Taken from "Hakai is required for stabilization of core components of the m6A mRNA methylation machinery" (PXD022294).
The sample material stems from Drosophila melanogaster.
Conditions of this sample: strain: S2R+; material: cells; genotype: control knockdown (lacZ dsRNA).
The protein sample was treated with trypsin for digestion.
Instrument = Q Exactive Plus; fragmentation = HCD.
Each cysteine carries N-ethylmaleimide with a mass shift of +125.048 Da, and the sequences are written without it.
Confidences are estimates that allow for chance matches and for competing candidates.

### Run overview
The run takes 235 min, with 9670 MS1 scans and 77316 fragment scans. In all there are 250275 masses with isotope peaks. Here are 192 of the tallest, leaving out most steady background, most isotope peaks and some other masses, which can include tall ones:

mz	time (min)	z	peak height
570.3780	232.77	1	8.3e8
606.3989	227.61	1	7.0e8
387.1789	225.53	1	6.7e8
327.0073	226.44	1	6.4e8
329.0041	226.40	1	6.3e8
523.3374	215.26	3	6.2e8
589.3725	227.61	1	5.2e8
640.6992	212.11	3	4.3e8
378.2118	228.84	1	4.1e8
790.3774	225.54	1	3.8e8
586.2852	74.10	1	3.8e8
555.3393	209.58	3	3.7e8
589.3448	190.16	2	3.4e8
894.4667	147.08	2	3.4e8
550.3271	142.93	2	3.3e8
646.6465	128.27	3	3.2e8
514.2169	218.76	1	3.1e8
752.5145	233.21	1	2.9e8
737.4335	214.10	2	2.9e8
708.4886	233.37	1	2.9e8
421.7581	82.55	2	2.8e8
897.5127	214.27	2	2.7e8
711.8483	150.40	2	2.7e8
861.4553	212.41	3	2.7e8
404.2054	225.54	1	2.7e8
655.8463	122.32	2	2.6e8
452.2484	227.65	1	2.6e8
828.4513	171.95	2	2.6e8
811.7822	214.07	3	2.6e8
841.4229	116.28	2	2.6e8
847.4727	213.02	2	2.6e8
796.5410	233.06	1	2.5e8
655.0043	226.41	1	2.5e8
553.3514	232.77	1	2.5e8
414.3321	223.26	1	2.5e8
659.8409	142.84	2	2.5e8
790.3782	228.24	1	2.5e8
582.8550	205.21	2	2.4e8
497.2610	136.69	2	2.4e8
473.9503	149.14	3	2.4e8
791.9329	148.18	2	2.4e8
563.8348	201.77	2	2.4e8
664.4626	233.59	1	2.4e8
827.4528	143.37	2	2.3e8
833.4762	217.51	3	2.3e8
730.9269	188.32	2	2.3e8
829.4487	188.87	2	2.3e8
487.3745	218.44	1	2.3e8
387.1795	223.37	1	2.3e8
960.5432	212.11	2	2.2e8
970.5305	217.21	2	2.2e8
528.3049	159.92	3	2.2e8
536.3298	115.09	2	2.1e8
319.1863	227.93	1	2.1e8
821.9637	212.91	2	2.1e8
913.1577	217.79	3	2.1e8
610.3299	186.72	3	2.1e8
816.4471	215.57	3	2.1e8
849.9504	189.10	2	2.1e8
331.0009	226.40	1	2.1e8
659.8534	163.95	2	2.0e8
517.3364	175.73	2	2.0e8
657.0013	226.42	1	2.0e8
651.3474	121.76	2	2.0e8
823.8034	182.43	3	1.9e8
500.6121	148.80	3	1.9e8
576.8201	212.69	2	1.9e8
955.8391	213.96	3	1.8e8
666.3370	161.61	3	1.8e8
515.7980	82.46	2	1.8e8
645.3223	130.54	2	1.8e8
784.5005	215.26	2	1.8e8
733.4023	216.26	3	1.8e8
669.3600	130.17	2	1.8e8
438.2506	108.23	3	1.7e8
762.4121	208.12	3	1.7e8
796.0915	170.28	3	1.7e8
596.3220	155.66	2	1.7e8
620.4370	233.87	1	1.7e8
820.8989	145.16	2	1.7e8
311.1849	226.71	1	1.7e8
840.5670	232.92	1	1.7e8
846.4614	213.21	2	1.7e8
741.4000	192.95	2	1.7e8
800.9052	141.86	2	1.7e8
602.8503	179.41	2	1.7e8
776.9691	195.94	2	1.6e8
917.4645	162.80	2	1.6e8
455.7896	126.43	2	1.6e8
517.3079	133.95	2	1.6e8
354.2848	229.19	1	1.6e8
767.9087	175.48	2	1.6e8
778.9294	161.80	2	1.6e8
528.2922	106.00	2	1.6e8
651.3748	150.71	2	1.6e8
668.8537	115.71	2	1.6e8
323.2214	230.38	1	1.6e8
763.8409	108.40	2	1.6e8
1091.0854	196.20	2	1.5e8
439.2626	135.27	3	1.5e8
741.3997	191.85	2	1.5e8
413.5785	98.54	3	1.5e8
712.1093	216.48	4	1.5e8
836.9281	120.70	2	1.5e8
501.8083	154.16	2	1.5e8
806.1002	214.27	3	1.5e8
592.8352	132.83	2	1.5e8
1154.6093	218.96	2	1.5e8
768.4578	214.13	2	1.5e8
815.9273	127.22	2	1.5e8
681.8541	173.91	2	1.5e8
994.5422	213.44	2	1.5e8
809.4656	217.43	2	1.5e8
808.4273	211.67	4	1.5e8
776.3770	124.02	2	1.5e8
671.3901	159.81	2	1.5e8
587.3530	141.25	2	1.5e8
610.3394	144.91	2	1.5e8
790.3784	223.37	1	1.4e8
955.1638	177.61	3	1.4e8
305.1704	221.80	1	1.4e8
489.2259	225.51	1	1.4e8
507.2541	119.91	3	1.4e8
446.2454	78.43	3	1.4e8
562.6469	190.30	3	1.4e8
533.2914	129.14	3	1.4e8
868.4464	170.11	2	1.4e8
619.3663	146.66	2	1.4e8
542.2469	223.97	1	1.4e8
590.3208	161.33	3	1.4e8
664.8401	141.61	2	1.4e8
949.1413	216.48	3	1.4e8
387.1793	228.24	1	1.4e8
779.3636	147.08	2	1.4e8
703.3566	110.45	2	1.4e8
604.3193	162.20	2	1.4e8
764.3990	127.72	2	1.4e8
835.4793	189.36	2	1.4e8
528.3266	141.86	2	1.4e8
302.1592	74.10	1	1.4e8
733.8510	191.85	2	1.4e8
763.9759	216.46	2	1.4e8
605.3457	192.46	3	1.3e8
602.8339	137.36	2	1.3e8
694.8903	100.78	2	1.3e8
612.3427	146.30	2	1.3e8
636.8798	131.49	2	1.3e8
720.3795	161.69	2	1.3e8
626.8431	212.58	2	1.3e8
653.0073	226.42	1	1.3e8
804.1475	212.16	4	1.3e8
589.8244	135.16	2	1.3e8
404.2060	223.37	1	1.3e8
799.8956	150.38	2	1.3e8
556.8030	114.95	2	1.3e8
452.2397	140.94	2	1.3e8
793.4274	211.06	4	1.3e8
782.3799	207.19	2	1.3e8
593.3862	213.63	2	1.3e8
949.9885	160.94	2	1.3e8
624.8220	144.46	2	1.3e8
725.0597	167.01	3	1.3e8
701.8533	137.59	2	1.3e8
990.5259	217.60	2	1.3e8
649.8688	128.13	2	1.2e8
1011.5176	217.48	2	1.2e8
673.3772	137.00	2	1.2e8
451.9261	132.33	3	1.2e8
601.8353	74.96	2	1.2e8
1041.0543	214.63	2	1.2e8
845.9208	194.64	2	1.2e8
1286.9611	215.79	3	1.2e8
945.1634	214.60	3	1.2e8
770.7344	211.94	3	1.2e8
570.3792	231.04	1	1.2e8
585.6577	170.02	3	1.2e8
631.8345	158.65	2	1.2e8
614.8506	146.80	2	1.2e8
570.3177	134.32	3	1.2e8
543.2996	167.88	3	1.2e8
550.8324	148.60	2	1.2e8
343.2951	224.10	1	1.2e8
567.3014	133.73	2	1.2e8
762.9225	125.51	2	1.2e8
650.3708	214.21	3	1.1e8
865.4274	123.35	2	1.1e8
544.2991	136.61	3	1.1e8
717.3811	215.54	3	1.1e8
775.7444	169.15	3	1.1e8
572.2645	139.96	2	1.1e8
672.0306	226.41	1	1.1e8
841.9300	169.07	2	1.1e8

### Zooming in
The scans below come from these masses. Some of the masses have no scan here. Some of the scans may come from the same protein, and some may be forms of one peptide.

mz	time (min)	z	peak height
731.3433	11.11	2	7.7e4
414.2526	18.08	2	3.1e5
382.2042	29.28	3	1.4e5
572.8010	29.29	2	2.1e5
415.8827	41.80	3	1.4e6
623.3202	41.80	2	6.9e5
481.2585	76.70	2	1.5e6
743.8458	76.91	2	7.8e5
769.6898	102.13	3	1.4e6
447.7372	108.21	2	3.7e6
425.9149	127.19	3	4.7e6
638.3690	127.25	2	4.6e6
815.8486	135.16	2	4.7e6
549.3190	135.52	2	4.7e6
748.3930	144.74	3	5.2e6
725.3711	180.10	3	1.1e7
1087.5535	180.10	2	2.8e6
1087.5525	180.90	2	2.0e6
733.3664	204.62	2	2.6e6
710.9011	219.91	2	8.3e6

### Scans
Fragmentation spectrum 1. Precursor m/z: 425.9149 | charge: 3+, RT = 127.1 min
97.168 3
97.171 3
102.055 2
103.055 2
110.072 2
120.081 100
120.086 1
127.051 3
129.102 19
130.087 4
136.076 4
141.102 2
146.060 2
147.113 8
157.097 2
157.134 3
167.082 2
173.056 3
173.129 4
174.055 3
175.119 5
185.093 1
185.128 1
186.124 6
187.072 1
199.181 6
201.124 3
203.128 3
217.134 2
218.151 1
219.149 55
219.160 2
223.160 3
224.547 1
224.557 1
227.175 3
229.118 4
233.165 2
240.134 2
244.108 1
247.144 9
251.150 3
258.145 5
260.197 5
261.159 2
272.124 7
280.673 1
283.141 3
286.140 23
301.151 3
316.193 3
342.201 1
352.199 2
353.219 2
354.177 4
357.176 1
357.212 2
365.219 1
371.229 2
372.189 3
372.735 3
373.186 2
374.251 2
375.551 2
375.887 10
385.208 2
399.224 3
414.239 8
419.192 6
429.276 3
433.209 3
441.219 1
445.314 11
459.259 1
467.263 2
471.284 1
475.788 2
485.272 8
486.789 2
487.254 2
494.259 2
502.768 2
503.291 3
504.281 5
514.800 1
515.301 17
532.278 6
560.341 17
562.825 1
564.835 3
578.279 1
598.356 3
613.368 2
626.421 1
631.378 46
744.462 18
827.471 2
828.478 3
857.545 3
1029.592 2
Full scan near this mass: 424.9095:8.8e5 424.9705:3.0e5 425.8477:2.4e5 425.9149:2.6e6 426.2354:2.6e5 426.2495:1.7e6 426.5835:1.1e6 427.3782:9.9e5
Candidates:
1. FVGDLLADGKIK	very high
Source protein: MPN domain-containing protein CG4751 (CG4751, Q9VKJ1)
What each peak is:
120.08  imm F
219.15  a2
631.38  y6
286.14  internal GDL
129.10  y1-H2O
744.46  y7
515.30  y10^2
560.34  y5
445.31  y4
247.14  b2
147.11  y1
272.12  internal VGD
199.18  internal LL-CO
419.19  b4
532.28  b5
186.12  internal GK
260.20  y2
504.28  a5
130.09  y1-NH3
229.12  internal DL
399.22  internal GDLL
372.74  y7^2
429.28  y8^2
564.84  y11^2
201.12  internal DL-CO
227.18  internal LL
857.55  y8
173.06  internal GD
223.16  y4^2
157.13  internal LA-CO
301.15  internal DGK
372.19  internal ADGK
316.19  y6^2
385.21  internal VGDL
613.37  y6-H2O
486.79  y9^2
1029.59  y10
157.10  internal VG
187.07  internal AD
342.20  internal DLL
185.13  internal LA
357.18  internal LADG
280.67  y5^2

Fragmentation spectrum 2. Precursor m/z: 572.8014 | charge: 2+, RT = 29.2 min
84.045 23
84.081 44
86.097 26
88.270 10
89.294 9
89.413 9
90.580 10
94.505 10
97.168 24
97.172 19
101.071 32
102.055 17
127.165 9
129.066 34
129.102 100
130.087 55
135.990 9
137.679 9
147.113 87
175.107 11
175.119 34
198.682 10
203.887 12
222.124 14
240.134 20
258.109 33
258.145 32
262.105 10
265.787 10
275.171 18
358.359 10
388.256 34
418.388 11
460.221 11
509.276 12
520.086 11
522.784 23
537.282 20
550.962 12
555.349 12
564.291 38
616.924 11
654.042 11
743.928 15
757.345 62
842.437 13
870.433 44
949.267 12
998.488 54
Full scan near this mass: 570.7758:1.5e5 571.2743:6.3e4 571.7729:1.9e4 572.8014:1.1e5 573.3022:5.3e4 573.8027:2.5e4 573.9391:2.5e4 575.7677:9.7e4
Candidates:
1. AGEVERDIQK	high
Source protein: MPN domain-containing protein CG4751 (CG4751, Q9VKJ1)
What each peak is:
129.10  y1-H2O
147.11  y1
757.35  b7
130.09  y1-NH3
998.49  b9
870.43  b8
84.08  imm K-NH3
564.29  prec-NH3^2
129.07  b2
388.26  y3
258.11  b3
258.15  y2-NH3
101.07  a2
86.10  imm L/I
84.05  imm E-H2O
537.28  y9^2
275.17  y2
102.06  imm E
842.44  a8

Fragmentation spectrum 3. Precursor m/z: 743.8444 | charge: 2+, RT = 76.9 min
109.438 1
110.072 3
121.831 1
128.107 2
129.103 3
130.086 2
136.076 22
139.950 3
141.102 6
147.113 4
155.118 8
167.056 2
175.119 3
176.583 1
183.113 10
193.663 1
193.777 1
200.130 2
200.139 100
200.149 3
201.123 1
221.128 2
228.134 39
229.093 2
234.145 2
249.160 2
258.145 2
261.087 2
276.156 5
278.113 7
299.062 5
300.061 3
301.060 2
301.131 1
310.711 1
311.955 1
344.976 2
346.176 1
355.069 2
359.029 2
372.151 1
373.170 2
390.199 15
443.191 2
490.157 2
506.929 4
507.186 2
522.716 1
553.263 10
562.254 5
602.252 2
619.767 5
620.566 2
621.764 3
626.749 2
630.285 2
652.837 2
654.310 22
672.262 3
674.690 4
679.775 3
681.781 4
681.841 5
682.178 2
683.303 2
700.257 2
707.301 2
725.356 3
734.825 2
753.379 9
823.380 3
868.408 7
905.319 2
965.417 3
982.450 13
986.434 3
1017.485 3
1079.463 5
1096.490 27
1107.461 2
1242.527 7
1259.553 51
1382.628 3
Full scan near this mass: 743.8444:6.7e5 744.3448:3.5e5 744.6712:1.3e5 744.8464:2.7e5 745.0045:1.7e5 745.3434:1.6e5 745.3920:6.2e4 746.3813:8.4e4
Candidates:
1. NIYNNDVTYNEK	very high
Source protein: MPN domain-containing protein CG4751 (CG4751, Q9VKJ1)
What each peak is:
200.14  a2
1259.55  y10
228.13  b2
1096.49  y9
654.31  y5
136.08  imm Y
390.20  y3
982.45  y8
183.11  internal VT-H2O
553.26  y4
753.38  y6
868.41  y7
278.11  internal YN
1242.53  y10-NH3
276.16  y2
147.11  y1
965.42  y8-NH3
129.10  y1-H2O
621.76  y10-NH3^2
258.15  y2-H2O
602.25  b5-NH3
630.29  y10^2
507.19  internal YNND
373.17  y3-NH3
229.09  internal NN
130.09  y1-NH3
443.19  internal NNDV
201.12  internal VT

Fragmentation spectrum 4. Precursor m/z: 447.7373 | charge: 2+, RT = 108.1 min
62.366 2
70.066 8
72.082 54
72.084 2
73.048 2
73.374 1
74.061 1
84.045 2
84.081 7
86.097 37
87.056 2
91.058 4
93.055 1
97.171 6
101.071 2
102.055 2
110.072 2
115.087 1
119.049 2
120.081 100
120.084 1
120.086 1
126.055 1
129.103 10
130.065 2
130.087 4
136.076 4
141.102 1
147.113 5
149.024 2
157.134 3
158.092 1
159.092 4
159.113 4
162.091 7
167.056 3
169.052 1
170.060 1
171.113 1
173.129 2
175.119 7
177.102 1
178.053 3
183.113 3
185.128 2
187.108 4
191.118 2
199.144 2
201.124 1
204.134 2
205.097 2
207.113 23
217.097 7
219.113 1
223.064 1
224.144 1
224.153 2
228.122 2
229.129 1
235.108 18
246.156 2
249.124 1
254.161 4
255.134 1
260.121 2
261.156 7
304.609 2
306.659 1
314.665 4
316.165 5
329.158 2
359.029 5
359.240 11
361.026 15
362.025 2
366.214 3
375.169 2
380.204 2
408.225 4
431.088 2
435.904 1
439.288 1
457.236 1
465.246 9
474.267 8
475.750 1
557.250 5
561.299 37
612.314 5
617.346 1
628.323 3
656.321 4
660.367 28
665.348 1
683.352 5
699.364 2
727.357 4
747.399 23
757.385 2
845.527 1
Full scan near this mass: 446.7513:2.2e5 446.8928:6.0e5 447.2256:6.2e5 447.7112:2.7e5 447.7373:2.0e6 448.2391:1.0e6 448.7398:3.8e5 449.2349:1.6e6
Candidates:
1. FSVSDIAR	very high
Source protein: MPN domain-containing protein CG4751 (CG4751, Q9VKJ1)
What each peak is:
120.08  imm F
72.08  imm V
561.30  y5
86.10  imm L/I
660.37  y6
747.40  y7
207.11  a2
235.11  b2
359.24  y3
474.27  y4
175.12  y1
217.10  b2-H2O
316.17  b3-H2O
187.11  internal SV
159.11  internal SV-CO
157.13  internal IA-CO
185.13  internal IA
246.16  y2
158.09  y1-NH3
229.13  y2-NH3
457.24  y4-NH3

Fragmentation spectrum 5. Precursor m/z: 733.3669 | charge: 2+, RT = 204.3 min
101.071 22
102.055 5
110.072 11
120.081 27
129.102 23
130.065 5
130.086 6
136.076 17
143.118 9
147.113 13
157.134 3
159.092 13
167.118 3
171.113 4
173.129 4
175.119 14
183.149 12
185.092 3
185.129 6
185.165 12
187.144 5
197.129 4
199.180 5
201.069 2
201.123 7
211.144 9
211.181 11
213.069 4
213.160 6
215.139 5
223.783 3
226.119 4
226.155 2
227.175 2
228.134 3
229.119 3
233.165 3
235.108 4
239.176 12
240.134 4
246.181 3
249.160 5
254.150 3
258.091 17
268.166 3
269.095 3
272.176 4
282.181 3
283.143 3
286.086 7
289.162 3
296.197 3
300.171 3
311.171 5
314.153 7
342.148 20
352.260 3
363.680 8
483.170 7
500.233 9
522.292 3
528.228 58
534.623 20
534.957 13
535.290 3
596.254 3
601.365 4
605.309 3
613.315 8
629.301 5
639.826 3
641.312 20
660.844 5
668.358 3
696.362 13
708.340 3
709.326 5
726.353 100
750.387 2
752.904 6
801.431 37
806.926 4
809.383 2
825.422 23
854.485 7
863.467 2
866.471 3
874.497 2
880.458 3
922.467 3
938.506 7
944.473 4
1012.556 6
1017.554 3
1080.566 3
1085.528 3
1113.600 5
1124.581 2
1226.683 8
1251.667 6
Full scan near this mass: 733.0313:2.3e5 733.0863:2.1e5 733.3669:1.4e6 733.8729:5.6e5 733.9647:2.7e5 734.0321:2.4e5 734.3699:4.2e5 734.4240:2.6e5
Candidates:
1. CIWIVPPNENR	very high
Source protein: MPN domain-containing protein CG4751 (CG4751, Q9VKJ1)
What each peak is:
726.35  y6
528.23  b3
825.42  y7
641.31  b4
342.15  b2
175.12  y1
159.09  imm W
500.23  a3
363.68  y6^2
613.32  a4
938.51  y8
314.15  a2
102.06  imm E
709.33  y6-NH3
629.30  y5
708.34  y6-H2O
289.16  y2
201.07  a1
1124.58  y9

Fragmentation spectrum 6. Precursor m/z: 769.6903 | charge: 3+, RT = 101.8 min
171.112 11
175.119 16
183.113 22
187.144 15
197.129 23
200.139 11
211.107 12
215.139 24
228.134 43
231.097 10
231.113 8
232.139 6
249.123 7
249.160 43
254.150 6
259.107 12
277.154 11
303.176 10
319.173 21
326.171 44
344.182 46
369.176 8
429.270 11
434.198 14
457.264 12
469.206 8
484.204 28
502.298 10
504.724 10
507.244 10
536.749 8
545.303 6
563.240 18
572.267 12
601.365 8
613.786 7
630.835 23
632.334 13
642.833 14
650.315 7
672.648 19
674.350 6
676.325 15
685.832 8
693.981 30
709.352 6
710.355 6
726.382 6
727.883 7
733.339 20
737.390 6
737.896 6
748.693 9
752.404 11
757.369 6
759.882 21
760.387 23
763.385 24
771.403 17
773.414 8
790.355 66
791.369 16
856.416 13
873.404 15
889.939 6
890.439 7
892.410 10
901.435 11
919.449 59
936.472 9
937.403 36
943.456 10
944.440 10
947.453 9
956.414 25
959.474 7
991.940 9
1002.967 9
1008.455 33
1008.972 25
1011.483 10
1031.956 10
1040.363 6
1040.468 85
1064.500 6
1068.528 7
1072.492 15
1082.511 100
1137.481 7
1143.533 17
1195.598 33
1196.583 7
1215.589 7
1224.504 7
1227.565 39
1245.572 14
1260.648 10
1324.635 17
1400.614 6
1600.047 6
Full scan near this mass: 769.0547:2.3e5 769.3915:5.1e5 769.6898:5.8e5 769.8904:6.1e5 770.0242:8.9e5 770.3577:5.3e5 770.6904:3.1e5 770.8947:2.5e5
Candidates:
1. INPPKEEQFSEAM[Oxidation]GGLEDSGR	very high
Source protein: MPN domain-containing protein CG4751 (CG4751, Q9VKJ1)
What each peak is:
1040.47  y19^2
919.45  b8-NH3
228.13  b2
937.40  y9
1008.46  y10
693.98  y19^3
319.17  y3
733.34  y7
563.24  y5
175.12  y1
676.33  y6
873.40  y9-CH4SO
434.20  y4
211.11  b2-NH3
200.14  a2
1031.96  y19-NH3^2
944.44  y10-CH4SO
504.72  y10^2
991.94  y18^2
936.47  b8
469.21  y9^2
685.83  b12^2
1224.50  y12
1137.48  y11
650.32  b11^2
709.35  internal PPKEEQ
232.14  y2

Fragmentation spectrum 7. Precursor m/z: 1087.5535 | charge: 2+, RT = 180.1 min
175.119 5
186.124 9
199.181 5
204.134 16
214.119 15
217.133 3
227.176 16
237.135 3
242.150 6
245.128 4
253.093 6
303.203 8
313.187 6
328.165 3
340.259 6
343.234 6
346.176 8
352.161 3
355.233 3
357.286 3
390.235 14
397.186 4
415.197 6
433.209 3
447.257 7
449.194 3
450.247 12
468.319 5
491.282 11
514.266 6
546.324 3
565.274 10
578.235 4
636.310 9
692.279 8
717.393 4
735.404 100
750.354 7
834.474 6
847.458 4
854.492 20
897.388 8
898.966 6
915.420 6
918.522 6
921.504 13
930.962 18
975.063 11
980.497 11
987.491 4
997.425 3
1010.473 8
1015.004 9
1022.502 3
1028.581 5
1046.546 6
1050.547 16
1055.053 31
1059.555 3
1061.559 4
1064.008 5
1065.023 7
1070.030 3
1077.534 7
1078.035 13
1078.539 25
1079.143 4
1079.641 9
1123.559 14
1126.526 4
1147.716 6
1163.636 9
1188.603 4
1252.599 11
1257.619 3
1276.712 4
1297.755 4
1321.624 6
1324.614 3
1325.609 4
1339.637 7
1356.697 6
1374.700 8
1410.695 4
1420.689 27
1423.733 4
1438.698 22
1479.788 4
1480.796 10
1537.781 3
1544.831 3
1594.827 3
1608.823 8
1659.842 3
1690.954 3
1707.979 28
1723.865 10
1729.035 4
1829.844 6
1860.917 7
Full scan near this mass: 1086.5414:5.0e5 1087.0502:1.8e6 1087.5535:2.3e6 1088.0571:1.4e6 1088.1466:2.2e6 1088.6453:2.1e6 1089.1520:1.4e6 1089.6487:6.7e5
Candidates:
1. NVVHDANM[Oxidation]LIESVPFTSVGK with an M+1 precursor	very high
Source protein: MPN domain-containing protein CG4751 (CG4751, Q9VKJ1)
What each peak is:
735.40  y7
1055.05  prec-CH4SO^2
1420.69  b13-H2O
1078.54  prec-NH3^2
1438.70  b13
930.96  y17^2
227.18  internal LI
1050.55  y10
204.13  y2
214.12  b2
1123.56  b10
390.24  y4
921.50  y9
450.25  b4
491.28  y5
980.50  y18^2
1252.60  b11
565.27  b5
1723.87  y16
186.12  a2
636.31  b6
1163.64  y11
346.18  internal PFT
897.39  b8
1374.70  b13-CH4SO
1010.47  b9
303.20  y3
1608.82  y15
1860.92  y17
1339.64  b12
750.35  b7
1321.62  b12-H2O
834.47  y8
898.97  y17-CH4SO^2
313.19  b3
253.09  internal HD
199.18  internal LI-CO
1276.71  y12
245.13  internal PF
717.39  y7-H2O
1188.60  b11-CH4SO
1537.78  y14
433.21  internal PFTS
1059.56  b10-CH4SO
217.13  internal PF-CO
328.17  internal PFT-H2O
352.16  internal VHD
1544.83  y15-CH4SO
237.14  internal VH

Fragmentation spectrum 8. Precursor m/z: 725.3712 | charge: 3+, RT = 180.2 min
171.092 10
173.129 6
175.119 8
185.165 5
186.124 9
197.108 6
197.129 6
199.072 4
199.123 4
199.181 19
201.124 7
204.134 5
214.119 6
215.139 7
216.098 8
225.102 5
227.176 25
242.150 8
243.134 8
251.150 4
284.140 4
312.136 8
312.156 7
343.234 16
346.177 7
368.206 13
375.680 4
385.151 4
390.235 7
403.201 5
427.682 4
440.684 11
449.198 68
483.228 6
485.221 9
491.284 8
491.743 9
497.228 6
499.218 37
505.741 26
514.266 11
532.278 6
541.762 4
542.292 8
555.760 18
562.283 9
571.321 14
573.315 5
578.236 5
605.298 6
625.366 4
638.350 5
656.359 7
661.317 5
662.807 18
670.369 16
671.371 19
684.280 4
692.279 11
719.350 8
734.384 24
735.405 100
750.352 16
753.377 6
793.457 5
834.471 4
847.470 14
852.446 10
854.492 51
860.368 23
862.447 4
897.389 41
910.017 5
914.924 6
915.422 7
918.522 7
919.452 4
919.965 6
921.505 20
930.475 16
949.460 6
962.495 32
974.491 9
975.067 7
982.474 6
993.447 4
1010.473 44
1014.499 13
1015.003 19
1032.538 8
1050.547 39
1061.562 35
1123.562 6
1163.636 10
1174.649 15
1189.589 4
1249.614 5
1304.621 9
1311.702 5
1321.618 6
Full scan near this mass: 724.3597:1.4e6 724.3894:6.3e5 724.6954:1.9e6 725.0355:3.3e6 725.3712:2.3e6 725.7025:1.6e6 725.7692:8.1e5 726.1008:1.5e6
Candidates:
1. NVVHDANM[Oxidation]LIESVPFTSVGK with an M+1 precursor	very high
Source protein: MPN domain-containing protein CG4751 (CG4751, Q9VKJ1)
What each peak is:
735.41  y7
449.20  b8^2
1010.47  b9
897.39  b8
1050.55  y10
505.74  b9^2
921.51  y9
750.35  b7
368.21  y7^2
440.68  b8-NH3^2
1163.64  y11
186.12  a2
562.28  b10^2
1032.54  y10-H2O
491.28  y5
390.24  y4
346.18  internal PFT
214.12  b2
1123.56  b10
532.28  internal PFTSV
1321.62  b12-H2O
497.23  b9-NH3^2
982.47  a9
204.13  y2
638.35  y6
661.32  b12-H2O^2
573.32  y11-H2O^2
834.47  y8
993.45  b9-NH3
375.68  b7^2

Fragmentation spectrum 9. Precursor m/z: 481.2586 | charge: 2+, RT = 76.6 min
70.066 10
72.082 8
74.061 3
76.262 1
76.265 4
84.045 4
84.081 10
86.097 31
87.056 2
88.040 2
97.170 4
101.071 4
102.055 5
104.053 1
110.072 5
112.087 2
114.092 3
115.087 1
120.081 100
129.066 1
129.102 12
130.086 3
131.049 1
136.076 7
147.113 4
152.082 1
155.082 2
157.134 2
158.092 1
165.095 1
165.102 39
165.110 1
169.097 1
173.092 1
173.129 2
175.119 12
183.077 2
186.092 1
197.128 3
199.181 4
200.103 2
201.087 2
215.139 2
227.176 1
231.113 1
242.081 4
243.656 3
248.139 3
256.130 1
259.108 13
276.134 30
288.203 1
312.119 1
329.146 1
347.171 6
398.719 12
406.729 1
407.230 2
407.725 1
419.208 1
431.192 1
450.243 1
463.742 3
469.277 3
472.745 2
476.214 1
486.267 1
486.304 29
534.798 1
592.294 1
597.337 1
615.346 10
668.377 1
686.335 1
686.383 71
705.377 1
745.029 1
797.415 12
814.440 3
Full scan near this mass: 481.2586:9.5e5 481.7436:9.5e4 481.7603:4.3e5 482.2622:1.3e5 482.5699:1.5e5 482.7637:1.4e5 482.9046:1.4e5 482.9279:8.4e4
Candidates:
1. FQAEPTLR	very high
Source protein: MPN domain-containing protein CG4751 (CG4751, Q9VKJ1)
What each peak is:
120.08  imm F
686.38  y6
86.10  imm L/I
276.13  b2
486.30  y4
259.11  b2-NH3
797.42  y7-NH3
398.72  y7-H2O^2
175.12  y1
615.35  y5
70.07  imm P
347.17  b3
102.06  imm E
101.07  imm Q
84.05  imm E-H2O
243.66  y4^2
74.06  imm T
814.44  y7
248.14  a2
197.13  internal TL-H2O
469.28  y4-NH3
472.75  prec-NH3^2
183.08  internal AE-H2O
215.14  internal TL
201.09  internal AE
112.09  imm R-NH3
200.10  internal QA
288.20  y2
597.34  y5-H2O
158.09  y1-NH3
476.21  b4
329.15  internal QAE
668.38  y6-H2O
173.09  internal AE-CO
407.73  y7^2

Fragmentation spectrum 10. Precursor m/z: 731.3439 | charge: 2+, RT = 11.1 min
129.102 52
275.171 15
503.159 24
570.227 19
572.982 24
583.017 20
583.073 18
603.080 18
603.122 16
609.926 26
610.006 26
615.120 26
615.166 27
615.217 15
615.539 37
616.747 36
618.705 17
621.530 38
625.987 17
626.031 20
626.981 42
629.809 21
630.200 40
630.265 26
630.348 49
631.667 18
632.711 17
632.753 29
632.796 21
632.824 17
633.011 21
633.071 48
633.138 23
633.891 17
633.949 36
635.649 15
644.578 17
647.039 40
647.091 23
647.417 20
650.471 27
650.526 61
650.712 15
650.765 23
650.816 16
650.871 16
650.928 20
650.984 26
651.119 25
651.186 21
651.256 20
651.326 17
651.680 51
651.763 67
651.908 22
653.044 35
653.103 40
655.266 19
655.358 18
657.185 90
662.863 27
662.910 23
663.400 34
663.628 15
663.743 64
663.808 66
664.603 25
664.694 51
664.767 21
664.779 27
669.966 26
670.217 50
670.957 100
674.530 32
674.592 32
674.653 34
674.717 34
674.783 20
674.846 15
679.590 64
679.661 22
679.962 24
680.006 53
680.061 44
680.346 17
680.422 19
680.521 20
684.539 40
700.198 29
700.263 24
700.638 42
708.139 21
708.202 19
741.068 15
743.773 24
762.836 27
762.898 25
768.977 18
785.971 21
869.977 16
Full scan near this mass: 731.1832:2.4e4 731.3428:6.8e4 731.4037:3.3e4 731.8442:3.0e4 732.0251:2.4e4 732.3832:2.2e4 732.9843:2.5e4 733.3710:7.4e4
Candidates:
1. KAEEESNAQAEQK	low
Source protein: MPN domain-containing protein CG4751 (CG4751, Q9VKJ1), if the peptide is right
What each peak is:
129.10  y1-H2O
275.17  y2

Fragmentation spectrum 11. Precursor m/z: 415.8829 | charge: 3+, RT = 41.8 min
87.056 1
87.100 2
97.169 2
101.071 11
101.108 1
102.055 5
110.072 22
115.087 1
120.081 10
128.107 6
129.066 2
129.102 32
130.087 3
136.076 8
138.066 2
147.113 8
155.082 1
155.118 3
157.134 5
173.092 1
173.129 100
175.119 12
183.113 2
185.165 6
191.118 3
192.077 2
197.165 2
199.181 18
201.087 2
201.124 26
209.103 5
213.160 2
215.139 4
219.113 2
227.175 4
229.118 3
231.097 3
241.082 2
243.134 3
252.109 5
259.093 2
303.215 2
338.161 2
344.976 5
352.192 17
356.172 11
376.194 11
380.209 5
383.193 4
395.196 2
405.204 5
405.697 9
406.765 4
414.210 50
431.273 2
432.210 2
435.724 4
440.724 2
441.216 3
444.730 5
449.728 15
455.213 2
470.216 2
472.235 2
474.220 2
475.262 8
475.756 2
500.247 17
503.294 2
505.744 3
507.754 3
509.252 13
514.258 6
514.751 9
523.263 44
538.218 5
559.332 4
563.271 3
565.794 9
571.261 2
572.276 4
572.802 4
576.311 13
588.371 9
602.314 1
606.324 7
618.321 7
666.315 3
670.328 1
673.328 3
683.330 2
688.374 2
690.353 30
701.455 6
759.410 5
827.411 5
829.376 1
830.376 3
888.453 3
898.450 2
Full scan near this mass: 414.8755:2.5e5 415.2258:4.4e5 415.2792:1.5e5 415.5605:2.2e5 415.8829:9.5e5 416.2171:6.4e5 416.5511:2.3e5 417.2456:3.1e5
Candidates:
1. TVFAHNTVSNR	very high
Source protein: MPN domain-containing protein CG4751 (CG4751, Q9VKJ1)
What each peak is:
173.13  a2
414.21  y7^2
523.26  y9^2
690.35  y6
201.12  b2
110.07  imm H
449.73  y8^2
576.31  y5
175.12  y1
356.17  internal FAH
376.19  y3
120.08  imm F
514.75  y9-NH3^2
405.70  y7-NH3^2
475.26  y4
514.26  y9-H2O^2
405.20  y7-H2O^2
827.41  y7
209.10  internal AH
252.11  internal HN
435.72  b8^2
572.80  y10^2
441.22  y8-NH3^2
191.12  internal FA-CO
673.33  y6-NH3
440.72  y8-H2O^2
470.22  internal FAHN
183.11  b2-H2O
219.11  internal FA
898.45  y8
670.33  b6
87.06  imm N
Probably co-isolated: LLEEAEQQKR (3+), giving b2 227.18, y2 303.22, y3 431.27, y4 559.33, y5 688.37, y6 759.41, y7 888.45

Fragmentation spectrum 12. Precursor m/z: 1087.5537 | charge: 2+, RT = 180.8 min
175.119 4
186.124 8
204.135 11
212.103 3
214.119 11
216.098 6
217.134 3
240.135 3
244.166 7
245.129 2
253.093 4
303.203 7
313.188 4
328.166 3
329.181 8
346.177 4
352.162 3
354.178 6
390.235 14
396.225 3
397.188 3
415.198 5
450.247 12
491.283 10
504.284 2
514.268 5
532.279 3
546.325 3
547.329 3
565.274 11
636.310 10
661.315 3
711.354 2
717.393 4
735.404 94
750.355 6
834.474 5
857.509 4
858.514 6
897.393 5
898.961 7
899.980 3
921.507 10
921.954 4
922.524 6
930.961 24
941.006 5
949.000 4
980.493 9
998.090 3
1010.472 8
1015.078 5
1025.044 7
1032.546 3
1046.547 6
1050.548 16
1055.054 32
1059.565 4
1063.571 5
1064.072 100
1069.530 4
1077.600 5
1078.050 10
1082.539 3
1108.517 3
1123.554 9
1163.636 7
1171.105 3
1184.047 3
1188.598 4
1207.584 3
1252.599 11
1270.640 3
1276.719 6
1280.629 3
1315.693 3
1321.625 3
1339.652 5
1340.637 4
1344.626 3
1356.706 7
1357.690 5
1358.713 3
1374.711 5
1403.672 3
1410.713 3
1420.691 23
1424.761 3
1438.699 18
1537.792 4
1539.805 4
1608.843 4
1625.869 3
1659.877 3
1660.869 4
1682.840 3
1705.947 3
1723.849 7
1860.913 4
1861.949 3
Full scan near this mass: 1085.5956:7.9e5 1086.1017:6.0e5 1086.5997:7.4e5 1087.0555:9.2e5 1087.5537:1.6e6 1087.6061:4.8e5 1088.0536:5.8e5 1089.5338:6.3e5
Candidates:
1. NVVHDANM[Oxidation]LIESVPFTSVGK with an M+1 precursor	very high
Source protein: MPN domain-containing protein CG4751 (CG4751, Q9VKJ1)
What each peak is:
735.40  y7
1055.05  prec-CH4SO^2
930.96  y17^2
1420.69  b13-H2O
1438.70  b13
1050.55  y10
390.24  y4
450.25  b4
1252.60  b11
204.14  y2
214.12  b2
565.27  b5
1078.05  prec-H2O^2
491.28  y5
921.51  y9
636.31  b6
1123.55  b10
980.49  y18^2
1010.47  b9
186.12  a2
898.96  y17-CH4SO^2
1163.64  y11
1723.85  y16
303.20  y3
1276.72  y12
750.36  b7
834.47  y8
1374.71  b13-CH4SO
897.39  b8
346.18  internal PFT
313.19  b3
717.39  y7-H2O
921.95  y17-H2O^2
253.09  internal HD
1860.91  y17
1188.60  b11-CH4SO
1608.84  y15
1537.79  y14
1059.57  b10-CH4SO
1321.63  b12-H2O
352.16  internal VHD
532.28  internal PFTSV
1410.71  a13
1032.55  y10-H2O
328.17  internal PFT-H2O
217.13  internal PF-CO
661.32  b12-H2O^2
245.13  internal PF

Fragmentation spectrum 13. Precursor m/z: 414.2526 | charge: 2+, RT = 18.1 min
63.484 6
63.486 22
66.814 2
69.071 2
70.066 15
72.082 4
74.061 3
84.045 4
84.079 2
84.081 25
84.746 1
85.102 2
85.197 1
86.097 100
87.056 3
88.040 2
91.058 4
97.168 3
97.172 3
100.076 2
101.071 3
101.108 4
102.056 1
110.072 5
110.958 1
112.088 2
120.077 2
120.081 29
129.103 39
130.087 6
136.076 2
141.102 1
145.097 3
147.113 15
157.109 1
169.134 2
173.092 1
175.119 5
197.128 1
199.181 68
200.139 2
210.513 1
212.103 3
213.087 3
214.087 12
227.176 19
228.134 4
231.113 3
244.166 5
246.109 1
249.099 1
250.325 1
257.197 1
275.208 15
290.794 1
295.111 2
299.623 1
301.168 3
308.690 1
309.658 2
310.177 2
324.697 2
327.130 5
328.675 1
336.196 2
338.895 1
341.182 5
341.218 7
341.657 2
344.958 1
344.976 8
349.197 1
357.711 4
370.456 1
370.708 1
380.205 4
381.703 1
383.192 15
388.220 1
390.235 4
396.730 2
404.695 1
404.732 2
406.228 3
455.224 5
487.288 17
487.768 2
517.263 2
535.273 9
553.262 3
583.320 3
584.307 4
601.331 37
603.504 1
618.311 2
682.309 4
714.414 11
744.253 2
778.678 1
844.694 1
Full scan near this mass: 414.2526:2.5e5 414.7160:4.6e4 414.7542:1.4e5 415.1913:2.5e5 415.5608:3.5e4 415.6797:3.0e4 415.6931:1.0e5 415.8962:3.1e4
Candidates:
1. IINPDKK	very high
Source protein: MPN domain-containing protein CG4751 (CG4751, Q9VKJ1)
What each peak is:
86.10  imm L/I
199.18  a2
129.10  y1-H2O
601.33  y5
84.08  imm K-NH3
227.18  b2
487.29  y4
70.07  imm P
147.11  y1
275.21  y2
714.41  y6
341.22  b3
130.09  y1-NH3
327.13  internal NPD
455.22  internal NPDK
341.18  internal PDK
228.13  internal IN
357.71  y6^2
584.31  y5-NH3
390.24  y3
101.11  imm K
583.32  y5-H2O
301.17  y5^2
87.06  imm N
212.10  internal NP
213.09  internal PD
200.14  internal IN-CO
88.04  imm D
257.20  y2-H2O
349.20  y6-NH3^2

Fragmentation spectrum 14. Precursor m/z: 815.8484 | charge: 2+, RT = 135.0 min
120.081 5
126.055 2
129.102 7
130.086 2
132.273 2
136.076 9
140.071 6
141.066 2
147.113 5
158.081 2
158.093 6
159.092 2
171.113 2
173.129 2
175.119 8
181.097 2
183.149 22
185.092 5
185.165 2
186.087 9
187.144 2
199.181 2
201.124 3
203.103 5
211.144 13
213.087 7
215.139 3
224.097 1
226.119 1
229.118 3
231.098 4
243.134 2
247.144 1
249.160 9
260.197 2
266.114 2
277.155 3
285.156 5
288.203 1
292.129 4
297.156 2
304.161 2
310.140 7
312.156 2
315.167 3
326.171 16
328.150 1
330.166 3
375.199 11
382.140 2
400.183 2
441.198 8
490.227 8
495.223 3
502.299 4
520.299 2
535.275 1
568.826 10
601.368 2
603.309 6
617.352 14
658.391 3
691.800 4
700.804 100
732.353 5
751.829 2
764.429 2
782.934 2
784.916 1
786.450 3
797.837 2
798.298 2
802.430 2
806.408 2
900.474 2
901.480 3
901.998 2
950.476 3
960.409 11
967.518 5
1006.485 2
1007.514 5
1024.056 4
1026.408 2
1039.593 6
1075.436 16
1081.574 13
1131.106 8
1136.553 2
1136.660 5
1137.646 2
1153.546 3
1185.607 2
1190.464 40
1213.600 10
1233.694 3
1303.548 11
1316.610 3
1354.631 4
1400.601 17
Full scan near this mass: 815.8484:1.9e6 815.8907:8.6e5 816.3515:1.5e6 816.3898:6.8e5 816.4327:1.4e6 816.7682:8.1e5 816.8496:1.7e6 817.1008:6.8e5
Candidates:
1. ETPLDDCELDAER	very high
Source protein: MPN domain-containing protein CG4751 (CG4751, Q9VKJ1)
What each peak is:
700.80  y11^2
1190.46  y9
183.15  internal PL-CO
1400.60  y11
1075.44  y8
326.17  internal PLD
211.14  internal PL
960.41  y7
375.20  y3
1303.55  y10
441.20  internal PLDD
175.12  y1
490.23  y4
310.14  b3-H2O
213.09  b2-H2O
603.31  y5
158.09  y1-NH3
203.10  a2
732.35  y6
691.80  y11-H2O^2
231.10  b2
215.14  internal EL-CO
201.12  internal LD-CO
229.12  internal LD
304.16  y2
243.13  internal EL
798.30  internal PLDDCE
328.15  b3

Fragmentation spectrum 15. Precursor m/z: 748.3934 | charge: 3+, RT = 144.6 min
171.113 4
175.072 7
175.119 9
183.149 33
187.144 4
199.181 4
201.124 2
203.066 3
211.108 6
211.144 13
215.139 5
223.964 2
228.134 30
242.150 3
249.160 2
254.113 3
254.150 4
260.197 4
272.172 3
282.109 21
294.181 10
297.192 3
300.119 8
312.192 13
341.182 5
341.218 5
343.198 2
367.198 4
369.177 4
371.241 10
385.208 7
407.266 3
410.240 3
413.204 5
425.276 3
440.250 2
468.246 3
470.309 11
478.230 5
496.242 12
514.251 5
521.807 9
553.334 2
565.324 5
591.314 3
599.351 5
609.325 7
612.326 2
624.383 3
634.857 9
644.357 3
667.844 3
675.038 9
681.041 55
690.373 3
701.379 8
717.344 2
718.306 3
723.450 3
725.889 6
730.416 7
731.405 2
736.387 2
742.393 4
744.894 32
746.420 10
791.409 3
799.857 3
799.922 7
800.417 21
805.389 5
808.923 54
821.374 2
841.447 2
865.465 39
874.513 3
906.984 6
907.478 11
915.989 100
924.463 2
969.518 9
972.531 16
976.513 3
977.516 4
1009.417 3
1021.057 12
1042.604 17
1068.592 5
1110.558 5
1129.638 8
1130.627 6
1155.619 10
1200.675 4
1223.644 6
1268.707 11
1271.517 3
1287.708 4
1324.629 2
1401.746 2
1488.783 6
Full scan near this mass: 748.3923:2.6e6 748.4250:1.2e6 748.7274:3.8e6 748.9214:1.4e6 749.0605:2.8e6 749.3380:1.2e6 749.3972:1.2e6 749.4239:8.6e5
Candidates:
1. DSPITIQSNSASPAKFEVPVR	very high
Source protein: MPN domain-containing protein CG4751 (CG4751, Q9VKJ1)
What each peak is:
915.99  y17^2
681.04  y19^3
808.92  y15^2
865.47  y16^2
183.15  internal PI-CO
744.89  y14^2
282.11  b3-H2O
800.42  y15-NH3^2
1042.60  y9
972.53  y18^2
211.14  internal PI
312.19  internal PIT
496.24  b5-H2O
1021.06  y19^2
907.48  y17-NH3^2
470.31  y4
371.24  y3
746.42  y6
294.18  internal PIT-H2O
521.81  y9^2
175.12  y1
701.38  y13^2
300.12  b3
1129.64  y10
175.07  a2
385.21  a4
799.92  y15-H2O^2
609.33  b6-H2O
906.98  y17-H2O^2
1488.78  y14
413.20  b4
215.14  internal IT
514.25  b5
565.32  y10^2
599.35  y5
1200.68  y11
742.39  prec-H2O^3
187.14  internal IT-CO
1287.71  y12
203.07  b2
297.19  internal PAK
874.51  y7
425.28  internal PITI
644.36  y12^2
242.15  internal IQ
736.39  y14-NH3^2
343.20  internal TIQ
553.33  internal PITIQ
1401.75  y13

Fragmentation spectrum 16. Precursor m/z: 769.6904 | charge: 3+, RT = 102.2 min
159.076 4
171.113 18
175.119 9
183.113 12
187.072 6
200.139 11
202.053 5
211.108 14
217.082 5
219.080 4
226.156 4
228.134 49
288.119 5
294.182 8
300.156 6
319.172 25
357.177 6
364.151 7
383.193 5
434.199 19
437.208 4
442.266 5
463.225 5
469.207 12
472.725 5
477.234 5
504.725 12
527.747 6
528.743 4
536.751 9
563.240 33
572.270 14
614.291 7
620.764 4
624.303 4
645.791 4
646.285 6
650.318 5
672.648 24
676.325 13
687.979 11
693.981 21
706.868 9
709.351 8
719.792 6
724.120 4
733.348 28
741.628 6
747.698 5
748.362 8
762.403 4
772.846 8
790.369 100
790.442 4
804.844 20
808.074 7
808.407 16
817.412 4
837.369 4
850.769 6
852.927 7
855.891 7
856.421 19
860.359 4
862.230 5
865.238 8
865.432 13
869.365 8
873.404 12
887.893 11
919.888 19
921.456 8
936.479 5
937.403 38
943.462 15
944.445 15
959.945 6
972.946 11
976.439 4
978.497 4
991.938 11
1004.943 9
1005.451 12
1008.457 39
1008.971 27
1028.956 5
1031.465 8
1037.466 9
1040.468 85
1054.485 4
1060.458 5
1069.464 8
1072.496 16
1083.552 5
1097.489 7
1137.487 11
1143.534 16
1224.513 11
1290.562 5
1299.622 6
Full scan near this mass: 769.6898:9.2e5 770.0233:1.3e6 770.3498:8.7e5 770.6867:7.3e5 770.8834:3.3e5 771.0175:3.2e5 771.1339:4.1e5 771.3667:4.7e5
Same precursor as scan 6 and at about the same time. Shared peaks include scan 6's y9, y9^2, y10^2, y11, y12, y18^2, y19^2 and y19^3.
Candidates:
1. INPPKEEQFSEAM[Oxidation]GGLEDSGR	very high
Source protein: MPN domain-containing protein CG4751 (CG4751, Q9VKJ1)
What each peak is:
790.37  y8
1040.47  y19^2
228.13  b2
937.40  y9
563.24  y5
733.35  y7
319.17  y3
693.98  y19^3
434.20  y4
171.11  internal GL
944.45  y10-CH4SO
211.11  b2-NH3
676.33  y6
504.73  y10^2
469.21  y9^2
873.40  y9-CH4SO
991.94  y18^2
1224.51  y12
1137.49  y11
200.14  a2
175.12  y1
748.36  prec-CH4SO^3
1031.47  y19-H2O^2
709.35  internal PPKEEQ
364.15  internal FSE
1097.49  y20^2
1299.62  b11
959.95  y18-CH4SO^2
357.18  internal GGLE
300.16  internal GLE
936.48  b8
288.12  internal SEA
472.73  y10-CH4SO^2
217.08  internal SE
1083.55  b9
650.32  b11^2
437.21  y9-CH4SO^2
219.08  internal AM[Oxidation]
226.16  internal PK

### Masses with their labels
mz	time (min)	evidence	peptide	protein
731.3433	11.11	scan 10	KAEEESNAQAEQK (uncertain)	CG4751, if the peptide is right
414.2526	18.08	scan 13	IINPDKK	CG4751
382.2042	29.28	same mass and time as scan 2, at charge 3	AGEVERDIQK	CG4751
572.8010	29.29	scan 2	AGEVERDIQK	CG4751
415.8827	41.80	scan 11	TVFAHNTVSNR	CG4751
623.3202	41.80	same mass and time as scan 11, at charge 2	TVFAHNTVSNR	CG4751
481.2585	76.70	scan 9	FQAEPTLR	CG4751
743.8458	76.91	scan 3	NIYNNDVTYNEK	CG4751
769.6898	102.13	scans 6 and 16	INPPKEEQFSEAM[Oxidation]GGLEDSGR	CG4751
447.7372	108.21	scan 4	FSVSDIAR	CG4751
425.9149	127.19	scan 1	FVGDLLADGKIK	CG4751
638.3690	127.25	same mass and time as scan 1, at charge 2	FVGDLLADGKIK	CG4751
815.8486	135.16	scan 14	ETPLDDCELDAER	CG4751
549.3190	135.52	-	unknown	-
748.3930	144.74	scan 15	DSPITIQSNSASPAKFEVPVR	CG4751
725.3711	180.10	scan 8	NVVHDANM[Oxidation]LIESVPFTSVGK with an M+1 precursor	CG4751
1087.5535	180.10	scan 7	NVVHDANM[Oxidation]LIESVPFTSVGK with an M+1 precursor	CG4751
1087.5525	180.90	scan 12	NVVHDANM[Oxidation]LIESVPFTSVGK with an M+1 precursor	CG4751
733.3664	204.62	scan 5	CIWIVPPNENR	CG4751
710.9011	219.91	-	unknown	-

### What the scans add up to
- Scans 1, 2, 3, 4, 5, 6, 7, 8, 9, 11, 12, 13, 14, 15 and 16: 12 peptides of MPN domain-containing protein CG4751 (CG4751, Q9VKJ1). These scans cover residues 155-166, 187-193, 224-236, 248-278, 338-347, 366-373, 417-427, 475-486, 554-574, 677-697 and 727-734 of its 1412 residues. Scan 10 may belong here too.